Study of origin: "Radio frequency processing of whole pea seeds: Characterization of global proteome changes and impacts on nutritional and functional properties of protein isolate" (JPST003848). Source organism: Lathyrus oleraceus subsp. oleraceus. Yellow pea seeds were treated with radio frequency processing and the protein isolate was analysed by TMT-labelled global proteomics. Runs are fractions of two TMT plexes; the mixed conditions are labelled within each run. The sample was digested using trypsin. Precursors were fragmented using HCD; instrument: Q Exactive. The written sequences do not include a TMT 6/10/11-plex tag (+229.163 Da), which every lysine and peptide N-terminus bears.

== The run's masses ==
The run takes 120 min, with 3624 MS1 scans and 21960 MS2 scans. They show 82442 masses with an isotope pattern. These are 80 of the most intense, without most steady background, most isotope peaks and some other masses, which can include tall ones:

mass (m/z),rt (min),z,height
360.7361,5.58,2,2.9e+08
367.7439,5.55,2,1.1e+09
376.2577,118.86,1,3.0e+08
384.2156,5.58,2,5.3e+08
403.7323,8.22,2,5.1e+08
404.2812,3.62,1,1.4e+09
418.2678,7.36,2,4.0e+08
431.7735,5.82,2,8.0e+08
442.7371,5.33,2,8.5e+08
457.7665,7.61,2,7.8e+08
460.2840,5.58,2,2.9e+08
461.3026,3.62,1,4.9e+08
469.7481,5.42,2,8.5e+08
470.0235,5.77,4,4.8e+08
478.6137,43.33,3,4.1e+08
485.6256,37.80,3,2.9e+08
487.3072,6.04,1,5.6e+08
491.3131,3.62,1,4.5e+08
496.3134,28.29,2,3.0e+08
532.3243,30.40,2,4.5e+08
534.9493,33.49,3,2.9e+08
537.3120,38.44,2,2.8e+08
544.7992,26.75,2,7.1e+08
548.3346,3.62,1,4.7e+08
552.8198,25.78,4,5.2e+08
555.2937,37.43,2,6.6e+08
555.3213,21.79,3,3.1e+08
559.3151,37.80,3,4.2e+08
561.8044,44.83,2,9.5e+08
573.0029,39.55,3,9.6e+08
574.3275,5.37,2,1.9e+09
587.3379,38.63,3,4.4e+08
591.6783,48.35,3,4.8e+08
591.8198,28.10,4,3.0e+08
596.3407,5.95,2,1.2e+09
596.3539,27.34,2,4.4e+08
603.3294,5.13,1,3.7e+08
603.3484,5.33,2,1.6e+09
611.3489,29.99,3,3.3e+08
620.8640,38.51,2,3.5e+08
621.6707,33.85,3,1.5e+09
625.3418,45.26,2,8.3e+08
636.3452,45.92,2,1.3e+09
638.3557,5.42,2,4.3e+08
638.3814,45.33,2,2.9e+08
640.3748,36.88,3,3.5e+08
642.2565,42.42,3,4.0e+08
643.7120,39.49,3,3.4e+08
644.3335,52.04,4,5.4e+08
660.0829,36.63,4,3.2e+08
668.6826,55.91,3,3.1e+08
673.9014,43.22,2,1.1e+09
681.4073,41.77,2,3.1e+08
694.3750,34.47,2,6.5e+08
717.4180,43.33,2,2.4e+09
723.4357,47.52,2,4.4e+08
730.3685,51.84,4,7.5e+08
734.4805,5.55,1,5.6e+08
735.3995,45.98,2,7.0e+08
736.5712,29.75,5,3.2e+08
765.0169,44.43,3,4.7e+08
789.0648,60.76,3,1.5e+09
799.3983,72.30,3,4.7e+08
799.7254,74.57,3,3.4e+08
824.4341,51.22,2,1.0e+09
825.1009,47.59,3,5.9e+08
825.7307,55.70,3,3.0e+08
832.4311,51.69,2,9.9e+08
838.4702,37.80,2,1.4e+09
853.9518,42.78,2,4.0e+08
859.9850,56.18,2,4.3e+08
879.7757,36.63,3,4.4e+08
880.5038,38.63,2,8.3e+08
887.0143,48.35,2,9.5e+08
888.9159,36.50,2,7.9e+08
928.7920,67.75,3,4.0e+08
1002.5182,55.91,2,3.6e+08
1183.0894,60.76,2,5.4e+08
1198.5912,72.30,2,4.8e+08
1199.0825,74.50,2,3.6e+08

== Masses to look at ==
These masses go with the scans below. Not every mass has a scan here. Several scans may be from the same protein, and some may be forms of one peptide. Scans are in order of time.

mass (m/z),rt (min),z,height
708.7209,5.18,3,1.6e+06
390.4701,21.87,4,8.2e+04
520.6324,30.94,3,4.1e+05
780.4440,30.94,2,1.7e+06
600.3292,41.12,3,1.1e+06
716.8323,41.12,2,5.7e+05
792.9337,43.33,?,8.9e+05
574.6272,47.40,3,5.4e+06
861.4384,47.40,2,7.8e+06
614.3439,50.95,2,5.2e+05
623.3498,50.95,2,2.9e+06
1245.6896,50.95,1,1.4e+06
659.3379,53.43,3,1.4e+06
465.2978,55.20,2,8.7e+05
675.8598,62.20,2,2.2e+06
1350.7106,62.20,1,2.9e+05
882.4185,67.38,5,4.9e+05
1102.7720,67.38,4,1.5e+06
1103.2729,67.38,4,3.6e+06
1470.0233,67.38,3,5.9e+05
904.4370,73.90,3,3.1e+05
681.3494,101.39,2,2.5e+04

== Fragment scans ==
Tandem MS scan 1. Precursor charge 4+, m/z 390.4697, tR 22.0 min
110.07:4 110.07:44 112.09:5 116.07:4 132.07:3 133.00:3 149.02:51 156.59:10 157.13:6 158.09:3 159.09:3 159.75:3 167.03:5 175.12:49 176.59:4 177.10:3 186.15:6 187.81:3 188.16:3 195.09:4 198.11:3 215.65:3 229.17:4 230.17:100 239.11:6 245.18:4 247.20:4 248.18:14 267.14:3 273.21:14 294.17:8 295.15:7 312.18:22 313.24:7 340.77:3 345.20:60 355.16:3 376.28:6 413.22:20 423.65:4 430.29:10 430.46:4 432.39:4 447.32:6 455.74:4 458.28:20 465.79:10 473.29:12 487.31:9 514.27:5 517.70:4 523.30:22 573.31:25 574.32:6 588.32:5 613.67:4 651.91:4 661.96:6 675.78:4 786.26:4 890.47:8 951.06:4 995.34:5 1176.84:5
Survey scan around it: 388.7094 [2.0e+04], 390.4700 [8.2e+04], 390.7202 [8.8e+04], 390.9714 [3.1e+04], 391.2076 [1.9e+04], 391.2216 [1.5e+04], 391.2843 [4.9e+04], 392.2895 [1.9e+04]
Best candidate: DLDKDTTHR
ID confidence: firm, 99%
Protein: ABC transporter E member 2 (KIW84_076911, A0A9D5A1X5)
Peaks accounted for: 110.07 = imm. H, 112.09 = imm. R-NH3, 156.59 = y(2)++, 158.09 = y(1)-NH3, 175.12 = y(1), 198.11 = y(3)-H2O++, 230.17 = intact tag, 239.11 = TH internal, 294.17 = y(2)-H2O, 295.15 = y(2)-NH3, 312.18 = y(2), 345.20 = b(1), 413.22 = y(3), 430.29 = a(2), 458.28 = b(2), 465.79 = b(4)++, 473.29 = DK internal, 514.27 = y(4), 523.30 = b(5)++, 573.31 = b(3), 588.32 = DKD internal

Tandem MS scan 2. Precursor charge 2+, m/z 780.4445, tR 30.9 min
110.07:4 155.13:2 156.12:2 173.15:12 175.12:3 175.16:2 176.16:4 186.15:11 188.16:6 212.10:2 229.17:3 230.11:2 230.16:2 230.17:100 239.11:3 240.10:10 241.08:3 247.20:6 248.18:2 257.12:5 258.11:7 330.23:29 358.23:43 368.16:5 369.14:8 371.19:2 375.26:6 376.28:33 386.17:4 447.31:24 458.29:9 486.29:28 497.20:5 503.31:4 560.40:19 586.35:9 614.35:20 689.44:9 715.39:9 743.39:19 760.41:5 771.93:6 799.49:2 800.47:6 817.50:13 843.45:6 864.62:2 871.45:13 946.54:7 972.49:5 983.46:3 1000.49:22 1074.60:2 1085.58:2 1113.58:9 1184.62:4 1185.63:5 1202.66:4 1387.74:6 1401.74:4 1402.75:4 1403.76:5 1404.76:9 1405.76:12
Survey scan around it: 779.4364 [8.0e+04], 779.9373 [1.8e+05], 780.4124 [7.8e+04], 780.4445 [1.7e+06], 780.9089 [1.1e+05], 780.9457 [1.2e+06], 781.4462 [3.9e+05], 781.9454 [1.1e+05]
Best candidate: QQQEQELAK
ID confidence: firm, 99%
Protein: PCI domain-containing protein (KIW84_060041, A0A9D4W097)
Peaks accounted for: 230.11 = QE-CO internal, 230.17 = intact tag, 240.10 = QE-H2O internal, 257.12 = QQ internal, 258.11 = QE internal, 330.23 = a(1), 358.23 = b(1), 368.16 = QQE-H2O internal, 371.19 = QEL internal, 376.28 = y(1), 386.17 = QQE internal, 447.31 = y(2), 458.29 = a(2), 486.29 = b(2), 560.40 = y(3), 586.35 = a(3), 614.35 = b(3), 689.44 = y(4), 715.39 = a(4), 743.39 = b(4), 771.93 = precursor-NH3++, 799.49 = y(5)-H2O, 800.47 = y(5)-NH3, 817.50 = y(5), 843.45 = a(5), 871.45 = b(5), 946.54 = y(6), 972.49 = a(6), 983.46 = b(6)-NH3, 1000.49 = b(6), 1074.60 = y(7), 1085.58 = a(7), 1113.58 = b(7), 1184.62 = b(8), 1185.63 = y(8)-NH3, 1202.66 = y(8)

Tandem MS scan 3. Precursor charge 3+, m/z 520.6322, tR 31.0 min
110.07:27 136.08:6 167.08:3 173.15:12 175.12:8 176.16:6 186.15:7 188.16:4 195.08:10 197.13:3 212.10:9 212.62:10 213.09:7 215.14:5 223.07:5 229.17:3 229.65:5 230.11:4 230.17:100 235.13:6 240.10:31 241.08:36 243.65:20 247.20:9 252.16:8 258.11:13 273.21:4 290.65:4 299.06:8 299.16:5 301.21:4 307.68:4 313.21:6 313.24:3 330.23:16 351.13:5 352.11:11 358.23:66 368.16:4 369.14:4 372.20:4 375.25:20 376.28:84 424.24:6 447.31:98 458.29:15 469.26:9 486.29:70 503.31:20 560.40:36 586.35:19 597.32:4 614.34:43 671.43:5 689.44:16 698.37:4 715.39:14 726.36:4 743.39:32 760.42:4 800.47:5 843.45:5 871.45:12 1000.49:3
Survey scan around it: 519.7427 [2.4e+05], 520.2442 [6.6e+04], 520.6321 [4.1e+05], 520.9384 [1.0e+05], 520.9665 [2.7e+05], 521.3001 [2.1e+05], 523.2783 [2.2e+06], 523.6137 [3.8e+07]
Same neutral mass as scan 2, at another charge and at about the same time. Recurring here: that scan's b(3), b(4), b(5), b(6), y(1), y(2), y(3) and y(4).
Best candidate: QQQEQELAK
ID confidence: firm, 99%
Protein: PCI domain-containing protein (KIW84_060041, A0A9D4W097)
Peaks accounted for: 230.11 = QE-CO internal, 230.17 = intact tag, 240.10 = QE-H2O internal, 258.11 = QE internal, 330.23 = a(1), 358.23 = b(1), 376.28 = y(1), 447.31 = y(2), 458.29 = a(2), 469.26 = b(2)-NH3, 486.29 = b(2), 560.40 = y(3), 586.35 = a(3), 597.32 = b(3)-NH3, 614.34 = b(3), 671.43 = y(4)-H2O, 689.44 = y(4), 715.39 = a(4), 726.36 = b(4)-NH3, 743.39 = b(4), 800.47 = y(5)-NH3, 843.45 = a(5), 871.45 = b(5), 1000.49 = b(6)

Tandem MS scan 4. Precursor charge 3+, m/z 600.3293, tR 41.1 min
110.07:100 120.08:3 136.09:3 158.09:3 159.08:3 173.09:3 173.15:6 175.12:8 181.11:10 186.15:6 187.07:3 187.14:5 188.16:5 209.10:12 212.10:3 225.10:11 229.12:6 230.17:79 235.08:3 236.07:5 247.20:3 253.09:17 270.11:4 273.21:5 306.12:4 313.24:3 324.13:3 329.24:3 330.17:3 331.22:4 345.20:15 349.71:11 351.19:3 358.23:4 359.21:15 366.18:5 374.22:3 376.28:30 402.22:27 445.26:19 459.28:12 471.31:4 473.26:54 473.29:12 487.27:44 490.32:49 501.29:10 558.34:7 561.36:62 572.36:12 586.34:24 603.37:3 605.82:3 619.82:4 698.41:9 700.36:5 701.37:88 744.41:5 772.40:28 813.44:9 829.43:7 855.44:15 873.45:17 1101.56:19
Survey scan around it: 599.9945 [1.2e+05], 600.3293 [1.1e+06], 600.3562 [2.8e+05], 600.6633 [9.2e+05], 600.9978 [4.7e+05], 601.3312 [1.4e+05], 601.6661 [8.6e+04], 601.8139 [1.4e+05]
Best candidate: DGAIDATLDHANK
ID confidence: firm, 99%
Protein: PCI domain-containing protein (KIW84_060041, A0A9D4W097)
Peaks accounted for: 110.07 = imm. H, 159.08 = DA-CO internal, 173.09 = AT internal, 181.11 = HA-CO internal, 187.07 = DA internal, 209.10 = HA internal, 225.10 = DH-CO internal, 229.12 = ID internal, 230.17 = intact tag, 253.09 = DH internal, 324.13 = DHA internal, 330.17 = TLD internal, 345.20 = b(1), 349.71 = y(4)++, 366.18 = LDH internal, 374.22 = a(2), 376.28 = y(1), 402.22 = b(2), 445.26 = a(3), 473.26 = b(3), 473.29 = y(2)-NH3, 490.32 = y(2), 558.34 = a(4), 561.36 = y(3), 586.34 = b(4), 619.82 = b(10)++, 698.41 = y(4), 701.37 = b(5), 744.41 = a(6), 772.40 = b(6), 813.44 = y(5), 855.44 = b(7)-H2O, 873.45 = b(7), 1101.56 = b(9)

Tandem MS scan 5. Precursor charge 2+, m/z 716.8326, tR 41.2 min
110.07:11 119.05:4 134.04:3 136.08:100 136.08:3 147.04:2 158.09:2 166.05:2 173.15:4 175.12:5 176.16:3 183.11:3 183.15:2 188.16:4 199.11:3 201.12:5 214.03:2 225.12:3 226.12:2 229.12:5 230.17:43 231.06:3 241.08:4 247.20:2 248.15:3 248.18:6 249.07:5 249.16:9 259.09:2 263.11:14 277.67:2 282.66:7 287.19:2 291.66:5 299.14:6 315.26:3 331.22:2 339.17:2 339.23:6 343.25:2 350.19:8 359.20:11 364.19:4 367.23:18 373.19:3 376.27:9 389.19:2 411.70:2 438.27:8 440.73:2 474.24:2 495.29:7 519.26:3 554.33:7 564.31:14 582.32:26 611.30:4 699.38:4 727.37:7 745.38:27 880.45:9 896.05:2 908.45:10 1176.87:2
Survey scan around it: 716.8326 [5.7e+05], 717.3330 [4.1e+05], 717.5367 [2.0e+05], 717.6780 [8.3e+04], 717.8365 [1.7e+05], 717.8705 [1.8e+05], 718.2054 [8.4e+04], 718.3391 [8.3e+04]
Best candidate: HAGSYYYLDD
ID confidence: good, 95%
Protein: ABC transporter E member 2 (KIW84_076911, A0A9D5A1X5)
Peaks accounted for: 110.07 = imm. H, 134.04 = y(1), 136.08 = imm. Y, 201.12 = LD-CO internal, 229.12 = LD internal, 230.17 = intact tag, 231.06 = y(2)-H2O, 249.07 = y(2), 339.23 = a(1), 364.19 = b(5)-H2O++, 367.23 = b(1), 373.19 = b(5)++, 438.27 = b(2), 495.29 = b(3), 554.33 = a(4), 564.31 = b(4)-H2O, 582.32 = b(4), 727.37 = b(5)-H2O, 745.38 = b(5), 880.45 = a(6), 908.45 = b(6)

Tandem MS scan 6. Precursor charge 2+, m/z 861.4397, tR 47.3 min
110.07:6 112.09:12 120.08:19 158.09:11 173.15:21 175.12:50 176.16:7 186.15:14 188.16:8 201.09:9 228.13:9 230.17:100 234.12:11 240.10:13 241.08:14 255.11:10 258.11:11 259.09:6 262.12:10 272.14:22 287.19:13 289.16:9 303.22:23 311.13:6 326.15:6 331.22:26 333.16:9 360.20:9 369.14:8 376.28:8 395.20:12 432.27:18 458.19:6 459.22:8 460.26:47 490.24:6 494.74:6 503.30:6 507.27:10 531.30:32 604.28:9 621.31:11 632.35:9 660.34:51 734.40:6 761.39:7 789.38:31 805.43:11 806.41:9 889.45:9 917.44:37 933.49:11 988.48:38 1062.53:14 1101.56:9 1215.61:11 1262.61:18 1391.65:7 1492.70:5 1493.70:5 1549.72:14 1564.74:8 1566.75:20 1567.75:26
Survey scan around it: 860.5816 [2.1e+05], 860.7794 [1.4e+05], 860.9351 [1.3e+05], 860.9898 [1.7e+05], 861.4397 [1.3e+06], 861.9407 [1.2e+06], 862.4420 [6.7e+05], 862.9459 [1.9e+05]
Best candidate: TEAEEQALNFANR
ID confidence: firm, 99%
Protein: NAD-dependent epimerase/dehydratase domain-containing protein (KIW84_076980, A0A9D4VZ76)
Peaks accounted for: 112.09 = imm. R-NH3, 120.08 = imm. F, 158.09 = y(1)-NH3, 175.12 = y(1), 201.09 = EA internal, 228.13 = LN internal, 230.17 = intact tag, 234.12 = NF-CO internal, 240.10 = EQ-H2O internal, 241.08 = EE-H2O internal, 258.11 = EQ internal, 259.09 = EE internal, 262.12 = NF internal, 272.14 = y(2)-NH3, 289.16 = y(2), 303.22 = a(1), 331.22 = b(1), 333.16 = NFA internal, 360.20 = y(3), 432.27 = a(2), 458.19 = AEEQ internal, 460.26 = b(2), 490.24 = y(4)-NH3, 503.30 = a(3), 507.27 = y(4), 531.30 = b(3), 604.28 = y(5)-NH3, 621.31 = y(5), 632.35 = a(4), 660.34 = b(4), 734.40 = y(6), 761.39 = a(5), 789.38 = b(5), 805.43 = y(7), 889.45 = a(6), 917.44 = b(6), 933.49 = y(8), 988.48 = b(7), 1062.53 = y(9), 1101.56 = b(8), 1215.61 = b(9), 1262.61 = y(11), 1391.65 = y(12)

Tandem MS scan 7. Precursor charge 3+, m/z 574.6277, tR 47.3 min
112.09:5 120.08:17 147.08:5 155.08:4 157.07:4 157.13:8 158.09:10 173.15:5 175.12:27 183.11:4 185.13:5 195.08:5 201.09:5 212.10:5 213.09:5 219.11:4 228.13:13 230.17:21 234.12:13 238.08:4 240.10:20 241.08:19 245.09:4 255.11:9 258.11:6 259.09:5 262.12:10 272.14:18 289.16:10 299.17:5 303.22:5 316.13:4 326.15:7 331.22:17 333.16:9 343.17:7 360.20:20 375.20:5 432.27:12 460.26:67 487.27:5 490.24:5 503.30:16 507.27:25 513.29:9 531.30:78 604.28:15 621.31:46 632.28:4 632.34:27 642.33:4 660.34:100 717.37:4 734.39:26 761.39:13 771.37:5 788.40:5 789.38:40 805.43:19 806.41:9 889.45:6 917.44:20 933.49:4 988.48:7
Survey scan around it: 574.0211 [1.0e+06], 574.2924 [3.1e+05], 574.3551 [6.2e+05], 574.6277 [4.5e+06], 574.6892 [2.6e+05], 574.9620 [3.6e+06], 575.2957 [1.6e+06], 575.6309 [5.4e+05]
The same neutral mass as scan 6, at another charge and at about the same time. Shared peaks include scan 6's y(1), y(2), y(3), y(4), y(5), y(6), y(7) and y(8).
Best candidate: TEAEEQALNFANR
ID confidence: firm, 99%
Protein: NAD-dependent epimerase/dehydratase domain-containing protein (KIW84_076980, A0A9D4VZ76)
Peaks accounted for: 112.09 = imm. R-NH3, 120.08 = imm. F, 157.13 = AL-CO internal, 158.09 = y(1)-NH3, 175.12 = y(1), 185.13 = AL internal, 201.09 = EA internal, 219.11 = FA internal, 228.13 = LN internal, 230.17 = intact tag, 234.12 = NF-CO internal, 240.10 = EQ-H2O internal, 241.08 = EE-H2O internal, 258.11 = EQ internal, 259.09 = EE internal, 262.12 = NF internal, 272.14 = y(2)-NH3, 289.16 = y(2), 299.17 = ALN internal, 303.22 = a(1), 331.22 = b(1), 333.16 = NFA internal, 343.17 = y(3)-NH3, 360.20 = y(3), 375.20 = LNF internal, 432.27 = a(2), 460.26 = b(2), 490.24 = y(4)-NH3, 503.30 = a(3), 507.27 = y(4), 513.29 = b(3)-H2O, 531.30 = b(3), 604.28 = y(5)-NH3, 621.31 = y(5), 632.34 = a(4), 642.33 = b(4)-H2O, 660.34 = b(4), 717.37 = y(6)-NH3, 734.39 = y(6), 761.39 = a(5), 771.37 = b(5)-H2O, 788.40 = y(7)-NH3, 789.38 = b(5), 805.43 = y(7), 889.45 = a(6), 917.44 = b(6), 933.49 = y(8), 988.48 = b(7)

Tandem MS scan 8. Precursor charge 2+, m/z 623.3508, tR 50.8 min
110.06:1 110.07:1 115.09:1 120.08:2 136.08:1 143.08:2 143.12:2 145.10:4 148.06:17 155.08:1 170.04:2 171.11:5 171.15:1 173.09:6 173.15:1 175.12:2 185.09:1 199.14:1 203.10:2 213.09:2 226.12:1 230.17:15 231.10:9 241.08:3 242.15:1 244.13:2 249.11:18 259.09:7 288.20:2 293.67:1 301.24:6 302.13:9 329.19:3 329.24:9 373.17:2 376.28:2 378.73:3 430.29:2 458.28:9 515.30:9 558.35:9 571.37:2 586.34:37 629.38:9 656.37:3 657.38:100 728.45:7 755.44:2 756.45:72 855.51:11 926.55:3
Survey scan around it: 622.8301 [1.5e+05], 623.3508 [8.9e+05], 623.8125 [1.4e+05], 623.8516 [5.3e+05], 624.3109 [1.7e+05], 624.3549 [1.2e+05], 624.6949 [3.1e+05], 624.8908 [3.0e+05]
Best candidate: VEGAAVVAATE
ID confidence: firm, 99%
Protein: DUF3700 domain-containing protein (KIW84_014940, A0A9D5BPD9)
Peaks accounted for: 115.09 = AA-CO internal, 143.08 = AA internal, 143.12 = AV-CO internal, 145.10 = AT-CO internal, 148.06 = y(1), 155.08 = AT-H2O internal, 171.11 = AV internal, 171.15 = VV-CO internal, 173.09 = AT internal, 199.14 = VV internal, 226.12 = AAT-H2O internal, 230.17 = intact tag, 231.10 = y(2)-H2O, 242.15 = AAV internal, 244.13 = AAT internal, 249.11 = y(2), 301.24 = a(1), 302.13 = y(3)-H2O, 329.24 = b(1), 373.17 = y(4)-H2O, 430.29 = a(2), 458.28 = b(2), 515.30 = b(3), 558.35 = a(4), 586.34 = b(4), 629.38 = a(5), 657.38 = b(5), 728.45 = a(6), 756.45 = b(6), 855.51 = b(7), 926.55 = b(8)

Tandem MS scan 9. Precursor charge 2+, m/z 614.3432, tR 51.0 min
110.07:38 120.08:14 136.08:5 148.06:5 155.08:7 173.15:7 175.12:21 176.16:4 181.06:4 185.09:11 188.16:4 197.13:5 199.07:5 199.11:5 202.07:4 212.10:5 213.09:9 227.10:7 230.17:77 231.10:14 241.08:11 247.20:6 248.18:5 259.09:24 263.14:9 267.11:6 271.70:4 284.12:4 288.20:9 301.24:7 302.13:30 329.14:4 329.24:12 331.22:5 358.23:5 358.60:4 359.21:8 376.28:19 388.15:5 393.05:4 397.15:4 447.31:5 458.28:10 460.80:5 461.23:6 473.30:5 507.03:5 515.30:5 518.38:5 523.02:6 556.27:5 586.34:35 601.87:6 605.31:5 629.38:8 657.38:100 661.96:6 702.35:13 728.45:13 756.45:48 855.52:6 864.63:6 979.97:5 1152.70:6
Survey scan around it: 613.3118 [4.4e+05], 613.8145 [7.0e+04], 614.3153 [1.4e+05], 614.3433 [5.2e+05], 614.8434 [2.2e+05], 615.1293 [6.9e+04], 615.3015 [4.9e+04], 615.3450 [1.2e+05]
Relative to scan 8, the neutral mass is about 18.02 Da lighter. The peaks in common include scan 8's b(1), b(2), b(3), b(4), b(5), b(6) and y(1). Shifted by that mass: scan 8's y(2) to 231.10.
Best candidate: VEGAAVVAAT[-18.0106]E
ID confidence: good, 85%
Protein: DUF3700 domain-containing protein (KIW84_014940, A0A9D5BPD9)
Peaks accounted for: 148.06 = y(1), 213.09 = y(2)-H2O, 230.17 = intact tag, 231.10 = y(2), 284.12 = y(3)-H2O, 301.24 = a(1), 302.13 = y(3), 329.14 = EGAA internal, 329.24 = b(1), 458.28 = b(2), 515.30 = b(3), 586.34 = b(4), 629.38 = a(5), 657.38 = b(5), 728.45 = a(6), 756.45 = b(6)

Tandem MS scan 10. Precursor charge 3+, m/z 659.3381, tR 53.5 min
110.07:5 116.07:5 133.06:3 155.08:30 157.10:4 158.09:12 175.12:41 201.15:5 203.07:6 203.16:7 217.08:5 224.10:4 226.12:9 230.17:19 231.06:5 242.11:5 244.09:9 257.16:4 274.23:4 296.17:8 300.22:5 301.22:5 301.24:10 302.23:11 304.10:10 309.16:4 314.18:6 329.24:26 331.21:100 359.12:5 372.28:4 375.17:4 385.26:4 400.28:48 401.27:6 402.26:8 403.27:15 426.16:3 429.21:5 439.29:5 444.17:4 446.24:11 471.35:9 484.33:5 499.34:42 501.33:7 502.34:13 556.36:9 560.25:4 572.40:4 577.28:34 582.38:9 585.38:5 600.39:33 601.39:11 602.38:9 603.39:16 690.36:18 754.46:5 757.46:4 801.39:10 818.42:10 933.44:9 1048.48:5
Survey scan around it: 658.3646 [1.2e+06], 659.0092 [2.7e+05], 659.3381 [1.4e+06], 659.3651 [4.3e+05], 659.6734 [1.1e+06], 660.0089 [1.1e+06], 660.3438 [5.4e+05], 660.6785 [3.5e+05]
Best candidate: VTATPGATDDQIMDGVR
ID confidence: fair, 75%
Peaks accounted for: 155.08 = PG internal, 157.10 = GV internal, 158.09 = y(1)-NH3, 175.12 = y(1), 203.07 = DD-CO internal, 217.08 = TD internal, 226.12 = PGA internal, 230.17 = intact tag, 231.06 = DD internal, 244.09 = DQ internal, 257.16 = y(2)-NH3, 301.24 = a(1), 304.10 = MDG internal, 314.18 = y(3)-NH3, 329.24 = b(1), 331.21 = y(3), 359.12 = DDQ internal, 429.21 = y(4)-NH3, 446.24 = y(4), 560.25 = y(5)-NH3, 577.28 = y(5), 690.36 = y(6), 801.39 = y(7)-NH3, 818.42 = y(7), 933.44 = y(8), 1048.48 = y(9)

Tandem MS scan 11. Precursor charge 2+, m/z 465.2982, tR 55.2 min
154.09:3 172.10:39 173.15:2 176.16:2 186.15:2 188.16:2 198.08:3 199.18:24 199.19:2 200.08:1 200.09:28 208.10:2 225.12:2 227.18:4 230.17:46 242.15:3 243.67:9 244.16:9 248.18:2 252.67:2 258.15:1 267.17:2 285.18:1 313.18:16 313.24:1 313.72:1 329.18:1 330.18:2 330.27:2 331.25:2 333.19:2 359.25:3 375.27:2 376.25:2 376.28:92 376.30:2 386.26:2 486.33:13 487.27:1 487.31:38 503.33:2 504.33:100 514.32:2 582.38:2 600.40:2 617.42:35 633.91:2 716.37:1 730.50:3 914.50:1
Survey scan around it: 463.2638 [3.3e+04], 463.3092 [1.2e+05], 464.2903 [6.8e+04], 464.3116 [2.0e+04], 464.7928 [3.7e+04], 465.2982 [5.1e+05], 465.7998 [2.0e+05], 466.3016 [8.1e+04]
Best candidate: no peptide assigned

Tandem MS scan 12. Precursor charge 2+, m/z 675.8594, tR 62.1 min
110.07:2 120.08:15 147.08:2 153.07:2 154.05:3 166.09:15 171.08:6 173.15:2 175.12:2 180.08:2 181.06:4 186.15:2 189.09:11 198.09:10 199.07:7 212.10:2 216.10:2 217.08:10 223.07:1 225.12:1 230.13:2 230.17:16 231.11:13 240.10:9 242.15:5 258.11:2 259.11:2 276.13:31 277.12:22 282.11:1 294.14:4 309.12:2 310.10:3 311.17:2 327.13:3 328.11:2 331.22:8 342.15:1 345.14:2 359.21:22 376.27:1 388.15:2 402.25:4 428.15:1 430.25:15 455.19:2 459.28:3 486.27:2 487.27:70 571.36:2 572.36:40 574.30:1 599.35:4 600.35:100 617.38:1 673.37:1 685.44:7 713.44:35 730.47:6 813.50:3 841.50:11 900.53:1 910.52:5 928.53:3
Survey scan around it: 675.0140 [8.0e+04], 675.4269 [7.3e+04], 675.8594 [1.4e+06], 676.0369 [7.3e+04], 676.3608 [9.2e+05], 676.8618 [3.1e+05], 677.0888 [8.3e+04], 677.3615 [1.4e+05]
Best candidate: EAGLLQSEQF
ID confidence: firm, 99%
Protein: NAD-dependent epimerase/dehydratase domain-containing protein (KIW84_076980, A0A9D4VZ76)
Peaks accounted for: 120.08 = imm. F, 166.09 = y(1), 189.09 = SE-CO internal, 198.09 = QS-H2O internal, 199.07 = SE-H2O internal, 216.10 = QS internal, 217.08 = SE internal, 230.17 = intact tag, 240.10 = EQ-H2O internal, 242.15 = LQ internal, 258.11 = EQ internal, 276.13 = y(2)-H2O, 277.12 = y(2)-NH3, 294.14 = y(2), 327.13 = QSE-H2O internal, 331.22 = a(1), 345.14 = QSE internal, 359.21 = b(1), 402.25 = a(2), 430.25 = b(2), 459.28 = a(3), 487.27 = b(3), 572.36 = a(4), 600.35 = b(4), 685.44 = a(5), 713.44 = b(5), 813.50 = a(6), 841.50 = b(6), 900.53 = a(7), 910.52 = b(7)-H2O, 928.53 = b(7)

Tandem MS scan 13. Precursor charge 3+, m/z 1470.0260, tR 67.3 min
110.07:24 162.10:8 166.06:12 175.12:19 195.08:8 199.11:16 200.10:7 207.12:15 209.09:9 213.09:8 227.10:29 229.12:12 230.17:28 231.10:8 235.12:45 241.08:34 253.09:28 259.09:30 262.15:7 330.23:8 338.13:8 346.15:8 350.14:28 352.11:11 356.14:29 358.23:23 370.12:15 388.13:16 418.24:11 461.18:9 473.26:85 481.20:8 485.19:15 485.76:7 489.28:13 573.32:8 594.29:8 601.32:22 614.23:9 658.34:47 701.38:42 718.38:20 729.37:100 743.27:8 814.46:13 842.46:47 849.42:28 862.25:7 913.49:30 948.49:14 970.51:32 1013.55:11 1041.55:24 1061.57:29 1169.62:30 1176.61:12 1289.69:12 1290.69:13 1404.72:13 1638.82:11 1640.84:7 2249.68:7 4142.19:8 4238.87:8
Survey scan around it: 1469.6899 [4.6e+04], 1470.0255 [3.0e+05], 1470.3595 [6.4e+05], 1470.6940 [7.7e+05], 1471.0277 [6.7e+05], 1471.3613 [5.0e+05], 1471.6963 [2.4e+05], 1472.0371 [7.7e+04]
Best candidate: QDQGAIAGAQPEEEEEEVDETGVEPHDIDLVMTQAGVSR
ID confidence: firm, 99%
Protein: NAC-A/B domain-containing protein (KIW84_052230, A0A9D5AEM8)
Peaks accounted for: 110.07 = imm. H, 175.12 = y(1), 199.11 = PE-CO internal, 200.10 = AQ internal, 207.12 = PH-CO internal, 209.09 = PE-H2O internal, 213.09 = ET-H2O internal, 227.10 = PE internal, 229.12 = EV internal, 230.17 = intact tag, 231.10 = ET internal, 235.12 = PH internal, 241.08 = EE-H2O internal, 253.09 = HD internal, 259.09 = EE internal, 262.15 = y(2), 330.23 = a(1), 338.13 = PEE-H2O internal, 350.14 = PHD internal, 356.14 = PEE internal, 358.23 = b(1), 370.12 = EEE-H2O internal, 388.13 = EEE internal, 418.24 = y(4), 473.26 = b(2), 481.20 = HDID internal, 485.19 = PEEE internal, 489.28 = y(5), 573.32 = a(3), 601.32 = b(3), 614.23 = PEEEE internal, 658.34 = b(4), 701.38 = a(5), 718.38 = y(7), 729.37 = b(5), 743.27 = PEEEEE internal, 814.46 = a(6), 842.46 = b(6), 849.42 = y(8), 913.49 = b(7), 948.49 = y(9), 970.51 = b(8), 1013.55 = a(9), 1041.55 = b(9), 1061.57 = y(10), 1169.62 = b(10), 1176.61 = y(11), 1289.69 = y(12), 1290.69 = y(12) iso1, 1404.72 = y(13), 1638.82 = y(15)

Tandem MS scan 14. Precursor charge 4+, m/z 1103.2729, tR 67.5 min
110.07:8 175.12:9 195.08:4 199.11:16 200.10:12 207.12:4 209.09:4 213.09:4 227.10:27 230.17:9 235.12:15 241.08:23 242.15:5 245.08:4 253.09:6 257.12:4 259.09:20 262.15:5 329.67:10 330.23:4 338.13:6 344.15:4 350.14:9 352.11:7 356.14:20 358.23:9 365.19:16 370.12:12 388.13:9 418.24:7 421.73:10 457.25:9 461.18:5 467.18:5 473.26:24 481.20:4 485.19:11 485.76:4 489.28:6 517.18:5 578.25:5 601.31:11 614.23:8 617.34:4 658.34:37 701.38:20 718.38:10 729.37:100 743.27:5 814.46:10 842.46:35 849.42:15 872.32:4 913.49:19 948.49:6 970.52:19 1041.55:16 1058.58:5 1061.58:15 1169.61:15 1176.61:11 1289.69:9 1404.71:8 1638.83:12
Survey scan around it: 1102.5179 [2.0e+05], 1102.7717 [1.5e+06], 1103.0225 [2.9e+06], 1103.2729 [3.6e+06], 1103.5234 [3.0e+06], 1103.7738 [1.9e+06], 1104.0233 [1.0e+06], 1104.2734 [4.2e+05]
Best candidate: QDQGAIAGAQPEEEEEEVDETGVEPHDIDLVMTQAGVSR selected as M+2
ID confidence: firm, 99%
Protein: NAC-A/B domain-containing protein (KIW84_052230, A0A9D5AEM8)
Peaks accounted for: 110.07 = imm. H, 175.12 = y(1), 199.11 = PE-CO internal, 200.10 = AQ internal, 207.12 = PH-CO internal, 209.09 = PE-H2O internal, 227.10 = PE internal, 230.17 = intact tag, 235.12 = PH internal, 241.08 = EE-H2O internal, 242.15 = GAI internal, 245.08 = DE internal, 253.09 = HD internal, 257.12 = QGA internal, 259.09 = EE internal, 262.15 = y(2), 330.23 = a(1), 338.13 = PEE-H2O internal, 344.15 = EVD internal, 350.14 = PHD internal, 356.14 = PEE internal, 358.23 = b(1), 370.12 = EEE-H2O internal, 388.13 = EEE internal, 418.24 = y(4), 473.26 = b(2), 481.20 = HDID internal, 485.19 = PEEE internal, 489.28 = y(5), 517.18 = EEEE internal, 578.25 = PHDID internal, 601.31 = b(3), 614.23 = PEEEE internal, 617.34 = y(6), 658.34 = b(4), 701.38 = a(5), 718.38 = y(7), 729.37 = b(5), 743.27 = PEEEEE internal, 814.46 = a(6), 842.46 = b(6), 849.42 = y(8), 913.49 = b(7), 948.49 = y(9), 970.52 = b(8), 1041.55 = b(9), 1061.58 = y(10), 1169.61 = b(10), 1176.61 = y(11), 1289.69 = y(12), 1404.71 = y(13), 1638.83 = y(15)

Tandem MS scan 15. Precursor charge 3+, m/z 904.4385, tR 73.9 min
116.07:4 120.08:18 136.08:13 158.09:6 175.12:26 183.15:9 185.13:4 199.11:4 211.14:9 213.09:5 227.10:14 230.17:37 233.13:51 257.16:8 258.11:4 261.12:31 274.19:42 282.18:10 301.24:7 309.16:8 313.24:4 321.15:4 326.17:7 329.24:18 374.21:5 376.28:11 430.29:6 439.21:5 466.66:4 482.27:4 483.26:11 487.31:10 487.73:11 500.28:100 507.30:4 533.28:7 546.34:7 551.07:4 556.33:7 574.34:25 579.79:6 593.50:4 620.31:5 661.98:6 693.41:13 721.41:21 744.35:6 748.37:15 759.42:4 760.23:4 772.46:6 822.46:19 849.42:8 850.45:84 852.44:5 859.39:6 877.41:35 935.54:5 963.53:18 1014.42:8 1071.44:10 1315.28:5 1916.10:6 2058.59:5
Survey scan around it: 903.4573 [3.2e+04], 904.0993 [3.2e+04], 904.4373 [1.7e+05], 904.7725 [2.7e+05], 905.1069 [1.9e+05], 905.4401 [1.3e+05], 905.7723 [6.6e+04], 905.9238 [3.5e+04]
Best candidate: VTGSFEIPYISDENADEDPEVR
ID confidence: firm, 99%
Protein: Activator of Hsp90 ATPase AHSA1-like N-terminal domain-containing protein (KIW84_062597, A0A9D5A3R6)
Peaks accounted for: 120.08 = imm. F, 136.08 = imm. Y, 158.09 = y(1)-NH3, 175.12 = y(1), 183.15 = IP-CO internal, 199.11 = PE-CO internal, 211.14 = IP internal, 213.09 = DP internal, 227.10 = PE internal, 230.17 = intact tag, 233.13 = PY-CO internal, 257.16 = y(2)-NH3, 261.12 = PY internal, 274.19 = y(2), 301.24 = a(1), 326.17 = PEV internal, 329.24 = b(1), 374.21 = IPY internal, 430.29 = b(2), 482.27 = y(4)-H2O, 483.26 = y(4)-NH3, 487.31 = b(3), 500.28 = y(4), 546.34 = a(4), 556.33 = b(4)-H2O, 574.34 = b(4), 693.41 = a(5), 721.41 = b(5), 744.35 = y(6), 822.46 = a(6), 850.45 = b(6), 935.54 = a(7), 963.53 = b(7)

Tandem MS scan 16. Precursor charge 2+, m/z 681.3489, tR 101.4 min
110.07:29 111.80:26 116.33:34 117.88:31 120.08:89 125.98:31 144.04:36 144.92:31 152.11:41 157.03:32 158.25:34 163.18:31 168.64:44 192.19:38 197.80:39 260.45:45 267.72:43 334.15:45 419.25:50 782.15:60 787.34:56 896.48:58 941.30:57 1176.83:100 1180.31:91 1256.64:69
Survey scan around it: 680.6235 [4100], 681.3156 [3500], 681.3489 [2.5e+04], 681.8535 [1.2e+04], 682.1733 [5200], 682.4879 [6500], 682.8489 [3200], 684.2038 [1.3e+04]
Best candidate: none found

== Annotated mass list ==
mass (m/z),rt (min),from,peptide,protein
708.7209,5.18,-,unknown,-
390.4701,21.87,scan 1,DLDKDTTHR,ABC transporter E member 2 (A0A9D5A1X5)
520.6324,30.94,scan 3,QQQEQELAK,PCI domain-containing protein (A0A9D4W097)
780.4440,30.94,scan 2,QQQEQELAK,PCI domain-containing protein (A0A9D4W097)
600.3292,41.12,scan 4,DGAIDATLDHANK,PCI domain-containing protein (A0A9D4W097)
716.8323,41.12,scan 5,HAGSYYYLDD,ABC transporter E member 2 (A0A9D5A1X5)
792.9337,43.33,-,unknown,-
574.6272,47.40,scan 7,TEAEEQALNFANR,NAD-dependent epimerase/dehydratase domain-containing protein (A0A9D4VZ76)
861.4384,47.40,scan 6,TEAEEQALNFANR,NAD-dependent epimerase/dehydratase domain-containing protein (A0A9D4VZ76)
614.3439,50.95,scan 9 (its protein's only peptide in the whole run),VEGAAVVAAT[-18.0106]E,DUF3700 domain-containing protein (A0A9D5BPD9) (rests on one peptide)
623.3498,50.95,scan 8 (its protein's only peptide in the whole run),VEGAAVVAATE,DUF3700 domain-containing protein (A0A9D5BPD9) (rests on one peptide)
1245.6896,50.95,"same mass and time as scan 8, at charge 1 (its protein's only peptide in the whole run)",VEGAAVVAATE,DUF3700 domain-containing protein (A0A9D5BPD9) (rests on one peptide)
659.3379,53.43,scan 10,VTATPGATDDQIMDGVR (uncertain),-
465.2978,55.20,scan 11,unknown,-
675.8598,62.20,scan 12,EAGLLQSEQF,NAD-dependent epimerase/dehydratase domain-containing protein (A0A9D4VZ76)
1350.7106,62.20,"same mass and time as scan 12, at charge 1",EAGLLQSEQF,NAD-dependent epimerase/dehydratase domain-containing protein (A0A9D4VZ76)
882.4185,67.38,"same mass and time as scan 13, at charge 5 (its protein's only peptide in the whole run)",QDQGAIAGAQPEEEEEEVDETGVEPHDIDLVMTQAGVSR,NAC-A/B domain-containing protein (A0A9D5AEM8) (rests on one peptide)
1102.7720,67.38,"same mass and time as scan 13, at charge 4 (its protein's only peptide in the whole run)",QDQGAIAGAQPEEEEEEVDETGVEPHDIDLVMTQAGVSR,NAC-A/B domain-containing protein (A0A9D5AEM8) (rests on one peptide)
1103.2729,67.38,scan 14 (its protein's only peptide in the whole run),QDQGAIAGAQPEEEEEEVDETGVEPHDIDLVMTQAGVSR selected as M+2,NAC-A/B domain-containing protein (A0A9D5AEM8) (rests on one peptide)
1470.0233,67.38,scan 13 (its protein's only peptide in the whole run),QDQGAIAGAQPEEEEEEVDETGVEPHDIDLVMTQAGVSR,NAC-A/B domain-containing protein (A0A9D5AEM8) (rests on one peptide)
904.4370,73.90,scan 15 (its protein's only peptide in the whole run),VTGSFEIPYISDENADEDPEVR,Activator of Hsp90 ATPase AHSA1-like N-terminal domain-containing protein (A0A9D5A3R6) (rests on one peptide)
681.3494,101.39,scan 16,unknown,-

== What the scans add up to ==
- Scans 1 and 5: 2 peptides of ABC transporter E member 2 (KIW84_076911, A0A9D5A1X5). These scans cover residues 78-86 and 597-606 of its 606 residues.
- Scans 2, 3 and 4: 2 peptides of PCI domain-containing protein (KIW84_060041, A0A9D4W097). These scans cover residues 402-414 and 472-480 of its 491 residues.
- Scans 6, 7 and 12: 2 peptides of NAD-dependent epimerase/dehydratase domain-containing protein (KIW84_076980, A0A9D4VZ76). These scans cover residues 169-181 and 315-324 of its 324 residues.